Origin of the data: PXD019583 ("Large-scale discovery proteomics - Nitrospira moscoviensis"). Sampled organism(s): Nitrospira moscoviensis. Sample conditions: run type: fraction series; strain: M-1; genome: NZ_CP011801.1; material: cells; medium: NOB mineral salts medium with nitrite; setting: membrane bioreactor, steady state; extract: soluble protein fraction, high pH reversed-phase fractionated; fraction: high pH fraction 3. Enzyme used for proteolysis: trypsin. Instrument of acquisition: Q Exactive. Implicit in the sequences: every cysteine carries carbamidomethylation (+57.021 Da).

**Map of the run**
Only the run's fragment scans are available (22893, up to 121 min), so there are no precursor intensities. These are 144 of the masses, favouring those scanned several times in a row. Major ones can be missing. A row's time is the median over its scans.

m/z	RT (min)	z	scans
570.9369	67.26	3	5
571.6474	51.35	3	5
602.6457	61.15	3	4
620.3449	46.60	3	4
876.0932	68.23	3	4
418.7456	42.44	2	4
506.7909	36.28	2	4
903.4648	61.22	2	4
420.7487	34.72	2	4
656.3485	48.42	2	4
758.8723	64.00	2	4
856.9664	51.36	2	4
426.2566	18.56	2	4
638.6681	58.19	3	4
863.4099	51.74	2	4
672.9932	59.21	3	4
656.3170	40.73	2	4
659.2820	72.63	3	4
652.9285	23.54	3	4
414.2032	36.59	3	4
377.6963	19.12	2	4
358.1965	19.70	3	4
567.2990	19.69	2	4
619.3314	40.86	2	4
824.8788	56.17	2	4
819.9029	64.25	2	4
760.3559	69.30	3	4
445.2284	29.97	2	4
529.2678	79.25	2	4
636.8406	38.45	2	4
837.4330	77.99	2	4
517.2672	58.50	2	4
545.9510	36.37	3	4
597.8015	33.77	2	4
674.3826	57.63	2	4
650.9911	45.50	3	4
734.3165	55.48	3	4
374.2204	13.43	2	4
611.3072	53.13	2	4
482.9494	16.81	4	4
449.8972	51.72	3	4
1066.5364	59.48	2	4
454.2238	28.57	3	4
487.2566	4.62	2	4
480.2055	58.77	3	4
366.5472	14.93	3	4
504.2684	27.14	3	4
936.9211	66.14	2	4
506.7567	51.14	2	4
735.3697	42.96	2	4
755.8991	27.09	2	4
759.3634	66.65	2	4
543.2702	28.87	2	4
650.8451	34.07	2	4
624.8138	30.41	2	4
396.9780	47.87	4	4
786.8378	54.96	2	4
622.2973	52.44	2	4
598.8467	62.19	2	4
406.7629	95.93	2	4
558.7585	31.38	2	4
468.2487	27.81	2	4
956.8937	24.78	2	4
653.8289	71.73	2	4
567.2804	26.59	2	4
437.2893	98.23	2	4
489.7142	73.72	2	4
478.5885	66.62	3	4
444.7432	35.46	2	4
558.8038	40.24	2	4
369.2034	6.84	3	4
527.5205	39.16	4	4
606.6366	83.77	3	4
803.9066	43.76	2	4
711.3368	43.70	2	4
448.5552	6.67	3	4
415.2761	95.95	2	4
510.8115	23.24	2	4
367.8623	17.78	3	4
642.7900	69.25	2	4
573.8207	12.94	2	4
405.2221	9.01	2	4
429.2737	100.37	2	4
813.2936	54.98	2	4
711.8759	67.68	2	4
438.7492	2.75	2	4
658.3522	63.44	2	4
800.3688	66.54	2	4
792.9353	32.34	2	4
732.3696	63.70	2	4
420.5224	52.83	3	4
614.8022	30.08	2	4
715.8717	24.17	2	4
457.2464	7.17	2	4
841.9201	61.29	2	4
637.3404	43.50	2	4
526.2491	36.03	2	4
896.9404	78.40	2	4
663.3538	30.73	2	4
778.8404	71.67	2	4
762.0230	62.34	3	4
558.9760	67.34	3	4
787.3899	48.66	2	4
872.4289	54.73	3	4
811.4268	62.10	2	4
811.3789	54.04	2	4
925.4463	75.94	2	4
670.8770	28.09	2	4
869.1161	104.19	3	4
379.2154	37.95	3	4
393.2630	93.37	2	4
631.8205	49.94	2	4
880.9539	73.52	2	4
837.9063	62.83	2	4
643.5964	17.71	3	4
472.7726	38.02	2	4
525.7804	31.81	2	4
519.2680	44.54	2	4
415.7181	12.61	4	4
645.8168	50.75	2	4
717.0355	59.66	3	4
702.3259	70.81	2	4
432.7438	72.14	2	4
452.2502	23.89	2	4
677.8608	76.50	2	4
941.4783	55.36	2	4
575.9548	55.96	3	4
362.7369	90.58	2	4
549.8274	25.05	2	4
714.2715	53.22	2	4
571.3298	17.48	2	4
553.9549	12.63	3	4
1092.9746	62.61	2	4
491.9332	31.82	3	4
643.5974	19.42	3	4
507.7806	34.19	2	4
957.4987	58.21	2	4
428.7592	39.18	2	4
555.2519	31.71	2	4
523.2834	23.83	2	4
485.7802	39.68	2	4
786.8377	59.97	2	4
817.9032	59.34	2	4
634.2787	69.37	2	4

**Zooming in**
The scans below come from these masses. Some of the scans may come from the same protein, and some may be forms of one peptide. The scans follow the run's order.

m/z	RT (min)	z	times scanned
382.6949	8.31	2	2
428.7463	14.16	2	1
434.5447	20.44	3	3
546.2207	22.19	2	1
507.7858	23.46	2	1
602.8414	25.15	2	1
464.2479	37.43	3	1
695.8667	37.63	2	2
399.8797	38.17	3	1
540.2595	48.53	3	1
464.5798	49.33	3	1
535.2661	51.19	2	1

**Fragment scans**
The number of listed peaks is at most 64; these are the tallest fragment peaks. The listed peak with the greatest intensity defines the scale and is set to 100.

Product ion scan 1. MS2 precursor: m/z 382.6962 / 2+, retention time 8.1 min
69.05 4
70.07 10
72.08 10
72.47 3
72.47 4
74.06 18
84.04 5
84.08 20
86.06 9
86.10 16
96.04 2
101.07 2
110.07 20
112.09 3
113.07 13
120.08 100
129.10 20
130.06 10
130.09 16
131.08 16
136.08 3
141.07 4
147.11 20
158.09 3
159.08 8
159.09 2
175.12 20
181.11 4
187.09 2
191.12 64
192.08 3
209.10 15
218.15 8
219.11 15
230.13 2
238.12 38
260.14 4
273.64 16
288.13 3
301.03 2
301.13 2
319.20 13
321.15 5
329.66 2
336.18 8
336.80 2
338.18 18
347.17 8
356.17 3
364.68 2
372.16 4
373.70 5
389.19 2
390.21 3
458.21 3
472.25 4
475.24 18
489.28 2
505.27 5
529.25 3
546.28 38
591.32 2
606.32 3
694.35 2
Candidate sequences:
1) GTTWTAK, probability 0.85
2) anything else, probability 0.15
From: NfeD-like C-terminal domain-containing protein (NITMOv2_4619, A0A0K2GJ74)
Ion assignments:
69.05 4 n/a
70.07 10 n/a
72.08 10 n/a
72.47 3 n/a
72.47 4 n/a
74.06 18 imm. T
84.04 5 n/a
84.08 20 imm. K-NH3
86.06 9 n/a
86.10 16 n/a
96.04 2 n/a
101.07 2 n/a
110.07 20 n/a
112.09 3 n/a
113.07 13 n/a
120.08 100 n/a
129.10 20 y_1-H2O+
130.06 10 n/a
130.09 16 y_1-NH3+
131.08 16 a_2+
136.08 3 n/a
141.07 4 b_2-H2O+
147.11 20 y_1+
158.09 3 n/a
159.08 8 b_2+
159.09 2 imm. W
175.12 20 n/a
181.11 4 n/a
187.09 2 n/a
191.12 64 n/a
192.08 3 n/a
209.10 15 n/a
218.15 8 y_2+
219.11 15 n/a
230.13 2 n/a
238.12 38 n/a
260.14 4 n/a
273.64 16 n/a
288.13 3 n/a
301.03 2 n/a
301.13 2 n/a
319.20 13 y_3+
321.15 5 n/a
329.66 2 n/a
336.18 8 n/a
336.80 2 n/a
338.18 18 n/a
347.17 8 n/a
356.17 3 n/a
364.68 2 n/a
372.16 4 n/a
373.70 5 parent-H2O++
389.19 2 n/a
390.21 3 n/a
458.21 3 n/a
472.25 4 n/a
475.24 18 n/a
489.28 2 n/a
505.27 5 y_4+
529.25 3 n/a
546.28 38 n/a
591.32 2 n/a
606.32 3 y_5+
694.35 2 n/a

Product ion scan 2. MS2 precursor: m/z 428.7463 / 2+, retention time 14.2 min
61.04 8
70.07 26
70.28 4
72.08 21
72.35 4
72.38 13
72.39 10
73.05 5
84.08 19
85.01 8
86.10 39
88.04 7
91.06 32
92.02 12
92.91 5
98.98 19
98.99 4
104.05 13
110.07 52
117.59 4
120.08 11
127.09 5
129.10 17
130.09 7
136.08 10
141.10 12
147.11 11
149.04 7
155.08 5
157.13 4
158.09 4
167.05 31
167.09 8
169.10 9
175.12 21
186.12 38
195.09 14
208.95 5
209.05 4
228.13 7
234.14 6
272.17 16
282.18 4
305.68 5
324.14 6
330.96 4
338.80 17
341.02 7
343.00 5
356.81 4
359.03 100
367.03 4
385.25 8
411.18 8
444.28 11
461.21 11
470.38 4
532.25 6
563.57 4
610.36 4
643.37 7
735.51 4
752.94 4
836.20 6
Candidate sequences:
1) NVGAAPLSK, probability 0.95
From: NfeD-like C-terminal domain-containing protein (NITMOv2_4619, A0A0K2GJ74)
Ion assignments:
61.04 8 n/a
70.07 26 imm. P
70.28 4 n/a
72.08 21 imm. V
72.35 4 n/a
72.38 13 n/a
72.39 10 n/a
73.05 5 n/a
84.08 19 imm. K-NH3
85.01 8 n/a
86.10 39 imm. L/I
88.04 7 n/a
91.06 32 n/a
92.02 12 n/a
92.91 5 n/a
98.98 19 n/a
98.99 4 n/a
104.05 13 n/a
110.07 52 n/a
117.59 4 n/a
120.08 11 n/a
127.09 5 n/a
129.10 17 y_1-H2O+
130.09 7 y_1-NH3+
136.08 10 n/a
141.10 12 n/a
147.11 11 y_1+
149.04 7 n/a
155.08 5 n/a
157.13 4 n/a
158.09 4 n/a
167.05 31 n/a
167.09 8 n/a
169.10 9 n/a
175.12 21 n/a
186.12 38 a_2+
195.09 14 n/a
208.95 5 n/a
209.05 4 n/a
228.13 7 VGA internal
234.14 6 y_2+
272.17 16 n/a
282.18 4 APL internal
305.68 5 n/a
324.14 6 n/a
330.96 4 n/a
338.80 17 n/a
341.02 7 n/a
343.00 5 n/a
356.81 4 n/a
359.03 100 n/a
367.03 4 n/a
385.25 8 n/a
411.18 8 n/a
444.28 11 y_4+
461.21 11 n/a
470.38 4 n/a
532.25 6 n/a
563.57 4 n/a
610.36 4 n/a
643.37 7 y_7+
735.51 4 n/a
752.94 4 n/a
836.20 6 n/a

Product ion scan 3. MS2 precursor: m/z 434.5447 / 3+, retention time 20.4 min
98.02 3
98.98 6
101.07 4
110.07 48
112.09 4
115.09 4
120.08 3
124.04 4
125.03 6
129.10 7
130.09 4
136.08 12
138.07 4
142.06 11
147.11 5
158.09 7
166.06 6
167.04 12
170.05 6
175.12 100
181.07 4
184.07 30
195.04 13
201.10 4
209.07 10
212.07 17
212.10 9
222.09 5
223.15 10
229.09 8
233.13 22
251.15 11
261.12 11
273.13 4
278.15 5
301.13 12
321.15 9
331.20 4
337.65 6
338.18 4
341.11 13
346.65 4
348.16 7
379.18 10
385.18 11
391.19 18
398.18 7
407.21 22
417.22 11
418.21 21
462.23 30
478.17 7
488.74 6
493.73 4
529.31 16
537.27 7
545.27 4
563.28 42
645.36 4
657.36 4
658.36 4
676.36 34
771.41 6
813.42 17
Candidate sequences:
1) NNPYHLTASER, probability 0.99
From: Radical SAM (Modular protein) (NITMOv2_0404, A0A0K2G7C9)
Ion assignments:
98.02 3 n/a
98.98 6 n/a
101.07 4 n/a
110.07 48 imm. H
112.09 4 imm. R-NH3
115.09 4 n/a
120.08 3 n/a
124.04 4 n/a
125.03 6 n/a
129.10 7 n/a
130.09 4 n/a
136.08 12 imm. Y
138.07 4 n/a
142.06 11 n/a
147.11 5 n/a
158.09 7 y_1-NH3+
166.06 6 n/a
167.04 12 n/a
170.05 6 n/a
175.12 100 y_1+
181.07 4 n/a
184.07 30 n/a
195.04 13 n/a
201.10 4 a_2+
209.07 10 n/a
212.07 17 b_2-NH3+
212.10 9 NP internal
222.09 5 n/a
223.15 10 HL-CO internal
229.09 8 b_2+
233.13 22 PY-CO internal
251.15 11 HL internal
261.12 11 PY internal
273.13 4 y_5-H2O++
278.15 5 n/a
301.13 12 YH internal
321.15 9 n/a
331.20 4 n/a
337.65 6 n/a
338.18 4 n/a
341.11 13 n/a
346.65 4 n/a
348.16 7 n/a
379.18 10 n/a
385.18 11 n/a
391.19 18 y_3+
398.18 7 PYH internal
407.21 22 y_7++
417.22 11 n/a
418.21 21 n/a
462.23 30 y_4+
478.17 7 n/a
488.74 6 y_8++
493.73 4 n/a
529.31 16 n/a
537.27 7 y_9++
545.27 4 y_5-H2O+
563.28 42 y_5+
645.36 4 n/a
657.36 4 n/a
658.36 4 y_6-H2O+
676.36 34 y_6+
771.41 6 n/a
813.42 17 y_7+

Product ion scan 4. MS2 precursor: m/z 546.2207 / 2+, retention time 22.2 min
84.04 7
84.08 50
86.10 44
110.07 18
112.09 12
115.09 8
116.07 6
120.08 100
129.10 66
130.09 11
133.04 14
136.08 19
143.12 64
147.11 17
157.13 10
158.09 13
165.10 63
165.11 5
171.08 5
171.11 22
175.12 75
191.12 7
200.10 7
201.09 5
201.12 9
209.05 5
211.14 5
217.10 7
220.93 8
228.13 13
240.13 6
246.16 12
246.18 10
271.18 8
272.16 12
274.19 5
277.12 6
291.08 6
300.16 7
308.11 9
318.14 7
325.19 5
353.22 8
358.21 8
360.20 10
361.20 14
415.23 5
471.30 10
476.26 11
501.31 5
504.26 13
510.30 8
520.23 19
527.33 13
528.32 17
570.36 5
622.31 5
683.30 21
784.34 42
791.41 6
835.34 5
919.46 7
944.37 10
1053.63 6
Candidate sequences:
1) FCTYCGQR, probability 0.99
From: Uncharacterized protein (NITMOv2_0478, A0A0K2G7U1)
Ion assignments:
84.04 7 imm. Q-NH3
84.08 50 n/a
86.10 44 n/a
110.07 18 n/a
112.09 12 imm. R-NH3
115.09 8 n/a
116.07 6 n/a
120.08 100 imm. F
129.10 66 n/a
130.09 11 n/a
133.04 14 imm. C(cam)
136.08 19 imm. Y
143.12 64 n/a
147.11 17 n/a
157.13 10 n/a
158.09 13 y_1-NH3+
165.10 63 n/a
165.11 5 n/a
171.08 5 n/a
171.11 22 n/a
175.12 75 y_1+
191.12 7 n/a
200.10 7 n/a
201.09 5 n/a
201.12 9 n/a
209.05 5 n/a
211.14 5 n/a
217.10 7 n/a
220.93 8 n/a
228.13 13 n/a
240.13 6 n/a
246.16 12 n/a
246.18 10 n/a
271.18 8 n/a
272.16 12 n/a
274.19 5 n/a
277.12 6 n/a
291.08 6 n/a
300.16 7 n/a
308.11 9 b_2+
318.14 7 n/a
325.19 5 n/a
353.22 8 n/a
358.21 8 n/a
360.20 10 y_3+
361.20 14 n/a
415.23 5 n/a
471.30 10 n/a
476.26 11 n/a
501.31 5 n/a
504.26 13 n/a
510.30 8 n/a
520.23 19 y_4+
527.33 13 n/a
528.32 17 n/a
570.36 5 n/a
622.31 5 n/a
683.30 21 y_5+
784.34 42 y_6+
791.41 6 n/a
835.34 5 n/a
919.46 7 n/a
944.37 10 y_7+
1053.63 6 n/a

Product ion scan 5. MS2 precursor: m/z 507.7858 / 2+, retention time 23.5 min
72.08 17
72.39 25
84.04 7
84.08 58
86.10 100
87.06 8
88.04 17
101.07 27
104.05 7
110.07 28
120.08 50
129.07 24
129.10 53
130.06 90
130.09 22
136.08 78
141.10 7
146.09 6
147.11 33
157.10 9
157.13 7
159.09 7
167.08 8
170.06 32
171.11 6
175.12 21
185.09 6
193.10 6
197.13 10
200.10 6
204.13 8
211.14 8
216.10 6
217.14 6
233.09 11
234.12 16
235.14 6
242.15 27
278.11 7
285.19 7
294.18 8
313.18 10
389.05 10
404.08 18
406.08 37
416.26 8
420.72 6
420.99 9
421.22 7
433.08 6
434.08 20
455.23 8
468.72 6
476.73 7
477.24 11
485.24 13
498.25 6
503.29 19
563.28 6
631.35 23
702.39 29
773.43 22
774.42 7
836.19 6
Candidate sequences:
1) AGLAAQSGALR, probability 0.99
From: HEAT repeat domain-containing protein (NITMOv2_1181, A0A0K2GAI1)
Ion assignments:
72.08 17 n/a
72.39 25 n/a
84.04 7 imm. Q-NH3
84.08 58 n/a
86.10 100 imm. L/I
87.06 8 n/a
88.04 17 n/a
101.07 27 a_2+
104.05 7 n/a
110.07 28 n/a
120.08 50 n/a
129.07 24 b_2+
129.10 53 n/a
130.06 90 n/a
130.09 22 n/a
136.08 78 n/a
141.10 7 n/a
146.09 6 n/a
147.11 33 n/a
157.10 9 n/a
157.13 7 n/a
159.09 7 n/a
167.08 8 n/a
170.06 32 n/a
171.11 6 n/a
175.12 21 y_1+
185.09 6 n/a
193.10 6 n/a
197.13 10 n/a
200.10 6 n/a
204.13 8 n/a
211.14 8 n/a
216.10 6 SGA internal
217.14 6 n/a
233.09 11 n/a
234.12 16 n/a
235.14 6 n/a
242.15 27 b_3+
278.11 7 n/a
285.19 7 a_4+
294.18 8 n/a
313.18 10 b_4+
389.05 10 n/a
404.08 18 n/a
406.08 37 n/a
416.26 8 y_4+
420.72 6 n/a
420.99 9 n/a
421.22 7 n/a
433.08 6 n/a
434.08 20 n/a
455.23 8 n/a
468.72 6 n/a
476.73 7 n/a
477.24 11 n/a
485.24 13 n/a
498.25 6 n/a
503.29 19 y_5+
563.28 6 n/a
631.35 23 y_6+
702.39 29 y_7+
773.43 22 y_8+
774.42 7 n/a
836.19 6 n/a

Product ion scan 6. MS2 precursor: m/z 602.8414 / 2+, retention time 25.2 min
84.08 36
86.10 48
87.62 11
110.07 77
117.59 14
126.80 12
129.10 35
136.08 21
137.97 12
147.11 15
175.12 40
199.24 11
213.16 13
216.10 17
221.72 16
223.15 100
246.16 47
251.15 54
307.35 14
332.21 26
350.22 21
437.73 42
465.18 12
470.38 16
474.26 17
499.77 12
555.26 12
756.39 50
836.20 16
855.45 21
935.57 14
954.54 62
Candidate sequences:
1) HIVVPQGAVER, probability 0.99
From: GIY-YIG domain-containing protein (NITMOv2_0935, A0A0K2G925)
Ion assignments:
84.08 36 n/a
86.10 48 imm. L/I
87.62 11 n/a
110.07 77 imm. H
117.59 14 n/a
126.80 12 n/a
129.10 35 n/a
136.08 21 n/a
137.97 12 n/a
147.11 15 n/a
175.12 40 y_1+
199.24 11 n/a
213.16 13 n/a
216.10 17 n/a
221.72 16 n/a
223.15 100 a_2+
246.16 47 n/a
251.15 54 b_2+
307.35 14 n/a
332.21 26 b_3-H2O+
350.22 21 b_3+
437.73 42 n/a
465.18 12 n/a
470.38 16 n/a
474.26 17 y_4+
499.77 12 n/a
555.26 12 n/a
756.39 50 y_7+
836.20 16 n/a
855.45 21 y_8+
935.57 14 n/a
954.54 62 y_9+

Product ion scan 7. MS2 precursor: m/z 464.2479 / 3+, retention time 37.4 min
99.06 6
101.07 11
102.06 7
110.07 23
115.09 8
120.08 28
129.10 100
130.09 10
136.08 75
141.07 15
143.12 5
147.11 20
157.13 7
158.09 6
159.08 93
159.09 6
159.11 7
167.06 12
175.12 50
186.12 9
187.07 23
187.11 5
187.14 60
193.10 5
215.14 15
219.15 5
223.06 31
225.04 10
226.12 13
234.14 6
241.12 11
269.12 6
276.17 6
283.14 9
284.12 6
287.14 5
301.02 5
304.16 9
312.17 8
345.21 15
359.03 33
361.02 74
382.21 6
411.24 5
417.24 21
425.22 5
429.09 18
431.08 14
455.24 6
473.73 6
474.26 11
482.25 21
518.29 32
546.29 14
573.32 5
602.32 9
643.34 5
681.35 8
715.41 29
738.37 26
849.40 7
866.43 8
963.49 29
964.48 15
Candidate sequences:
1) DALKPQGYTLER, probability 0.99
From: Response regulatory domain-containing protein (NITMOv2_0945, A0A0K2G929)
Ion assignments:
99.06 6 n/a
101.07 11 imm. Q
102.06 7 imm. E
110.07 23 n/a
115.09 8 n/a
120.08 28 n/a
129.10 100 n/a
130.09 10 n/a
136.08 75 imm. Y
141.07 15 n/a
143.12 5 n/a
147.11 20 n/a
157.13 7 n/a
158.09 6 y_1-NH3+
159.08 93 a_2+
159.09 6 n/a
159.11 7 n/a
167.06 12 n/a
175.12 50 y_1+
186.12 9 n/a
187.07 23 b_2+
187.11 5 n/a
187.14 60 n/a
193.10 5 n/a
215.14 15 n/a
219.15 5 n/a
223.06 31 n/a
225.04 10 n/a
226.12 13 n/a
234.14 6 n/a
241.12 11 n/a
269.12 6 n/a
276.17 6 n/a
283.14 9 PQG internal
284.12 6 n/a
287.14 5 y_2-NH3+
301.02 5 n/a
304.16 9 y_2+
312.17 8 n/a
345.21 15 n/a
359.03 33 n/a
361.02 74 n/a
382.21 6 n/a
411.24 5 n/a
417.24 21 y_3+
425.22 5 n/a
429.09 18 n/a
431.08 14 n/a
455.24 6 n/a
473.73 6 y_8-NH3++
474.26 11 n/a
482.25 21 y_8++
518.29 32 y_4+
546.29 14 y_9++
573.32 5 n/a
602.32 9 n/a
643.34 5 n/a
681.35 8 y_5+
715.41 29 n/a
738.37 26 y_6+
849.40 7 y_7-NH3+
866.43 8 y_7+
963.49 29 y_8+
964.48 15 n/a

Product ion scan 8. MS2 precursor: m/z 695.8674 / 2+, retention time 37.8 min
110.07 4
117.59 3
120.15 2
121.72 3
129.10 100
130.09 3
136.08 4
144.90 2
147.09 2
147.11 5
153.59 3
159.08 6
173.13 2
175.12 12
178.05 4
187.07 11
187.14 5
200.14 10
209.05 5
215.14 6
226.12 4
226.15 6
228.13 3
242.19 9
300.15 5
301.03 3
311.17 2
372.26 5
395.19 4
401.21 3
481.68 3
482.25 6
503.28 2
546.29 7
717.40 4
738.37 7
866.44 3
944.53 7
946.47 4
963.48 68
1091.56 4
The same neutral mass as scan 7, at another charge and at about the same time. Shared peaks include scan 7's b_2+, y_1+, y_6+, y_7+, y_8+, y_8++ and y_9++.
Candidate sequences:
1) DALKPQGYTLER, probability 0.99
From: Response regulatory domain-containing protein (NITMOv2_0945, A0A0K2G929)
Ion assignments:
110.07 4 n/a
117.59 3 n/a
120.15 2 n/a
121.72 3 n/a
129.10 100 n/a
130.09 3 n/a
136.08 4 imm. Y
144.90 2 n/a
147.09 2 n/a
147.11 5 n/a
153.59 3 n/a
159.08 6 a_2+
173.13 2 n/a
175.12 12 y_1+
178.05 4 n/a
187.07 11 b_2+
187.14 5 n/a
200.14 10 n/a
209.05 5 n/a
215.14 6 n/a
226.12 4 n/a
226.15 6 n/a
228.13 3 n/a
242.19 9 n/a
300.15 5 b_3+
301.03 3 n/a
311.17 2 n/a
372.26 5 n/a
395.19 4 n/a
401.21 3 n/a
481.68 3 n/a
482.25 6 y_8++
503.28 2 n/a
546.29 7 y_9++
717.40 4 n/a
738.37 7 y_6+
866.44 3 y_7+
944.53 7 n/a
946.47 4 y_8-NH3+
963.48 68 y_8+
1091.56 4 y_9+

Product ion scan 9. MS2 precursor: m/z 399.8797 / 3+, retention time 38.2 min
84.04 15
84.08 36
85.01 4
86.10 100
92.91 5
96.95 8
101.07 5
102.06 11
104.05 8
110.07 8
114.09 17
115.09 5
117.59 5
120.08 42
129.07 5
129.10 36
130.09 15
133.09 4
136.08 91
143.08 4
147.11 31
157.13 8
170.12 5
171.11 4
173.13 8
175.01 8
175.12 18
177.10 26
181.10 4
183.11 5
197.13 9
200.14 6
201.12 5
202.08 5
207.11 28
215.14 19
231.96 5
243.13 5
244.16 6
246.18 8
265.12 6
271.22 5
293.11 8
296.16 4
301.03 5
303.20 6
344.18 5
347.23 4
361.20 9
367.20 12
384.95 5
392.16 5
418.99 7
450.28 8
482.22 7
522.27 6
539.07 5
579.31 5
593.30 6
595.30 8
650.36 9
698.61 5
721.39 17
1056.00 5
Candidate sequences:
1) AYEIAAEFRK, probability 0.98
From: Radical SAM (Modular protein) (NITMOv2_0404, A0A0K2G7C9)
Ion assignments:
84.04 15 imm. E-H2O
84.08 36 imm. K-NH3
85.01 4 n/a
86.10 100 imm. L/I
92.91 5 n/a
96.95 8 n/a
101.07 5 n/a
102.06 11 imm. E
104.05 8 n/a
110.07 8 n/a
114.09 17 n/a
115.09 5 AA-CO internal
117.59 5 n/a
120.08 42 imm. F
129.07 5 n/a
129.10 36 y_1-H2O+
130.09 15 y_1-NH3+
133.09 4 n/a
136.08 91 imm. Y
143.08 4 AA internal
147.11 31 y_1+
157.13 8 n/a
170.12 5 n/a
171.11 4 n/a
173.13 8 n/a
175.01 8 n/a
175.12 18 n/a
177.10 26 n/a
181.10 4 n/a
183.11 5 n/a
197.13 9 n/a
200.14 6 n/a
201.12 5 n/a
202.08 5 n/a
207.11 28 a_2+
215.14 19 EI-CO internal
231.96 5 n/a
243.13 5 EI internal
244.16 6 n/a
246.18 8 n/a
265.12 6 YE-CO internal
271.22 5 n/a
293.11 8 YE internal
296.16 4 n/a
301.03 5 n/a
303.20 6 n/a
344.18 5 n/a
347.23 4 n/a
361.20 9 y_6++
367.20 12 n/a
384.95 5 n/a
392.16 5 n/a
418.99 7 n/a
450.28 8 y_3+
482.22 7 n/a
522.27 6 n/a
539.07 5 n/a
579.31 5 y_4+
593.30 6 n/a
595.30 8 n/a
650.36 9 y_5+
698.61 5 n/a
721.39 17 y_6+
1056.00 5 n/a

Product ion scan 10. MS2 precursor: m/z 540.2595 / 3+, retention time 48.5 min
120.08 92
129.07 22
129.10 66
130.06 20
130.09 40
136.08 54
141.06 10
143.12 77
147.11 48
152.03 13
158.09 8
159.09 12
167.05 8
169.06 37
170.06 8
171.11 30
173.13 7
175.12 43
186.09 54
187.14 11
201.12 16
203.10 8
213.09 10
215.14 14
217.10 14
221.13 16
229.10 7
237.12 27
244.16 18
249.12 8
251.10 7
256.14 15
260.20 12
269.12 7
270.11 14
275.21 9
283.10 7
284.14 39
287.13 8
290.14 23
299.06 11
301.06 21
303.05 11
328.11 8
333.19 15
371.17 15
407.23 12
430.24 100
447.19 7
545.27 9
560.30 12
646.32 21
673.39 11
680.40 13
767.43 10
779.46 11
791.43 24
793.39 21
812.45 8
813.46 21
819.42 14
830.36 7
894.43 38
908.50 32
Candidate sequences: no confident match
Seems to contain ions of: GQTFTDPWK [z=2] - y_1+ 147.11, b_2+ 186.09, b_3+ 287.13, y_2+ 333.19, y_3+ 430.24, y_4+ 545.27, y_5+ 646.32, y_6+ 793.39

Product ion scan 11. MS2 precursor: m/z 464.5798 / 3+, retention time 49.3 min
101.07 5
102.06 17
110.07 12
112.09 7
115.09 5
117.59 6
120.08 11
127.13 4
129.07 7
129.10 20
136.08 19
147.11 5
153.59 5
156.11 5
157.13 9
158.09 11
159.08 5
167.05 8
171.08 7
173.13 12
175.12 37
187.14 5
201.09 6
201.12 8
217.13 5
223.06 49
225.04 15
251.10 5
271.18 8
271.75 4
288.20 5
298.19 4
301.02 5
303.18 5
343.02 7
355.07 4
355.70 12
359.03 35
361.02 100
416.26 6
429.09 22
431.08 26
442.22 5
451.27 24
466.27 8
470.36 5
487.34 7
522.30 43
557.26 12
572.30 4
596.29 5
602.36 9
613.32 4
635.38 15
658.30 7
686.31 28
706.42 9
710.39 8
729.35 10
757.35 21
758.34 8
Candidate sequences:
1) VRDGEEALAYLR, probability 0.99
From: Response regulator rcp1 (rcp, A0A0K2GFC4)
Ion assignments:
101.07 5 n/a
102.06 17 imm. E
110.07 12 n/a
112.09 7 imm. R-NH3
115.09 5 n/a
117.59 6 n/a
120.08 11 b_2-NH3++
127.13 4 n/a
129.07 7 n/a
129.10 20 n/a
136.08 19 imm. Y
147.11 5 n/a
153.59 5 n/a
156.11 5 n/a
157.13 9 n/a
158.09 11 y_1-NH3+
159.08 5 n/a
167.05 8 n/a
171.08 7 n/a
173.13 12 n/a
175.12 37 y_1+
187.14 5 n/a
201.09 6 n/a
201.12 8 n/a
217.13 5 n/a
223.06 49 n/a
225.04 15 n/a
251.10 5 n/a
271.18 8 y_2-NH3+
271.75 4 n/a
288.20 5 y_2+
298.19 4 n/a
301.02 5 n/a
303.18 5 n/a
343.02 7 n/a
355.07 4 n/a
355.70 12 n/a
359.03 35 n/a
361.02 100 n/a
416.26 6 n/a
429.09 22 n/a
431.08 26 n/a
442.22 5 n/a
451.27 24 y_3+
466.27 8 n/a
470.36 5 n/a
487.34 7 n/a
522.30 43 y_4+
557.26 12 b_5+
572.30 4 n/a
596.29 5 n/a
602.36 9 n/a
613.32 4 n/a
635.38 15 y_5+
658.30 7 n/a
686.31 28 b_6+
706.42 9 y_6+
710.39 8 n/a
729.35 10 a_7+
757.35 21 b_7+
758.34 8 n/a

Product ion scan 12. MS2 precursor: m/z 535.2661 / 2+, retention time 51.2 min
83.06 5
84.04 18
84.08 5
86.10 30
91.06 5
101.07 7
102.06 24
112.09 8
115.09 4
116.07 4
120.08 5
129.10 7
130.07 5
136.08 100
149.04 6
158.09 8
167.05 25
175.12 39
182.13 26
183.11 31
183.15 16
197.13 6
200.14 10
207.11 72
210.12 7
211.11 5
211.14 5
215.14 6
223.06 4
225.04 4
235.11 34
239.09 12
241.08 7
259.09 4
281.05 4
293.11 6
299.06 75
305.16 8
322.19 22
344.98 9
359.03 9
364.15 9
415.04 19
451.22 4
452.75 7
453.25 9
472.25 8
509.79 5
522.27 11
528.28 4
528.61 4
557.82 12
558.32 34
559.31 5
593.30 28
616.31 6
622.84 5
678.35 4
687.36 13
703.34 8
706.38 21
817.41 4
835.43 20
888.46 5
Against scan 9, the neutral mass is about 128.10 Da lighter. Shifted by that mass: scan 9's y_3+ to 322.19 (y_2+ here), y_4+ to 451.22 (y_3+ here), y_5+ to 522.27 (y_4+ here), y_6+ to 593.30 (y_5+ here).
Candidate sequences:
1) AYEIAAEFR, probability 0.99
From: Radical SAM (Modular protein) (NITMOv2_0404, A0A0K2G7C9)
Ion assignments:
83.06 5 n/a
84.04 18 imm. E-H2O
84.08 5 n/a
86.10 30 imm. L/I
91.06 5 n/a
101.07 7 n/a
102.06 24 imm. E
112.09 8 imm. R-NH3
115.09 4 n/a
116.07 4 n/a
120.08 5 imm. F
129.10 7 n/a
130.07 5 n/a
136.08 100 imm. Y
149.04 6 n/a
158.09 8 y_1-NH3+
167.05 25 n/a
175.12 39 y_1+
182.13 26 n/a
183.11 31 n/a
183.15 16 n/a
197.13 6 n/a
200.14 10 n/a
207.11 72 a_2+
210.12 7 n/a
211.11 5 n/a
211.14 5 n/a
215.14 6 n/a
223.06 4 n/a
225.04 4 n/a
235.11 34 b_2+
239.09 12 n/a
241.08 7 n/a
259.09 4 n/a
281.05 4 n/a
293.11 6 YE internal
299.06 75 n/a
305.16 8 y_2-NH3+
322.19 22 y_2+
344.98 9 n/a
359.03 9 n/a
364.15 9 b_3+
415.04 19 n/a
451.22 4 y_3+
452.75 7 n/a
453.25 9 n/a
472.25 8 n/a
509.79 5 n/a
522.27 11 y_4+
528.28 4 n/a
528.61 4 n/a
557.82 12 n/a
558.32 34 n/a
559.31 5 n/a
593.30 28 y_5+
616.31 6 n/a
622.84 5 n/a
678.35 4 n/a
687.36 13 n/a
703.34 8 n/a
706.38 21 y_6+
817.41 4 y_7-H2O+
835.43 20 y_7+
888.46 5 n/a

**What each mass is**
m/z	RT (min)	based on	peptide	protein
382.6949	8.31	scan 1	GTTWTAK	NfeD-like C-terminal domain-containing protein (A0A0K2GJ74)
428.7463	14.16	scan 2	NVGAAPLSK	NfeD-like C-terminal domain-containing protein (A0A0K2GJ74)
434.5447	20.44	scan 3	NNPYHLTASER	Radical SAM (Modular protein) (A0A0K2G7C9)
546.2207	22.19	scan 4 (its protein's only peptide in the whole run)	FCTYCGQR	Uncharacterized protein (A0A0K2G7U1) (rests on one peptide)
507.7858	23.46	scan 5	AGLAAQSGALR	HEAT repeat domain-containing protein (A0A0K2GAI1)
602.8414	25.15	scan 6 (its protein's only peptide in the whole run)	HIVVPQGAVER	GIY-YIG domain-containing protein (A0A0K2G925) (rests on one peptide)
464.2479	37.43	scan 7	DALKPQGYTLER	Response regulatory domain-containing protein (A0A0K2G929)
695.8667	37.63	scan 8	DALKPQGYTLER	Response regulatory domain-containing protein (A0A0K2G929)
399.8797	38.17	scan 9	AYEIAAEFRK	Radical SAM (Modular protein) (A0A0K2G7C9)
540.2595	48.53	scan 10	unassigned	-
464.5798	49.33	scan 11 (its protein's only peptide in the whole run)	VRDGEEALAYLR	rcp (rests on one peptide)
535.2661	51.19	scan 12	AYEIAAEFR	Radical SAM (Modular protein) (A0A0K2G7C9)

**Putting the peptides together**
- Scans 1 and 2: 2 peptides of NfeD-like C-terminal domain-containing protein (NITMOv2_4619, A0A0K2GJ74). These scans cover residues 110-125 of its 144 residues.
- Scans 3, 9 and 12: 3 peptides of Radical SAM (Modular protein) (NITMOv2_0404, A0A0K2G7C9). These scans cover residues 32-42 and 96-105 of its 637 residues.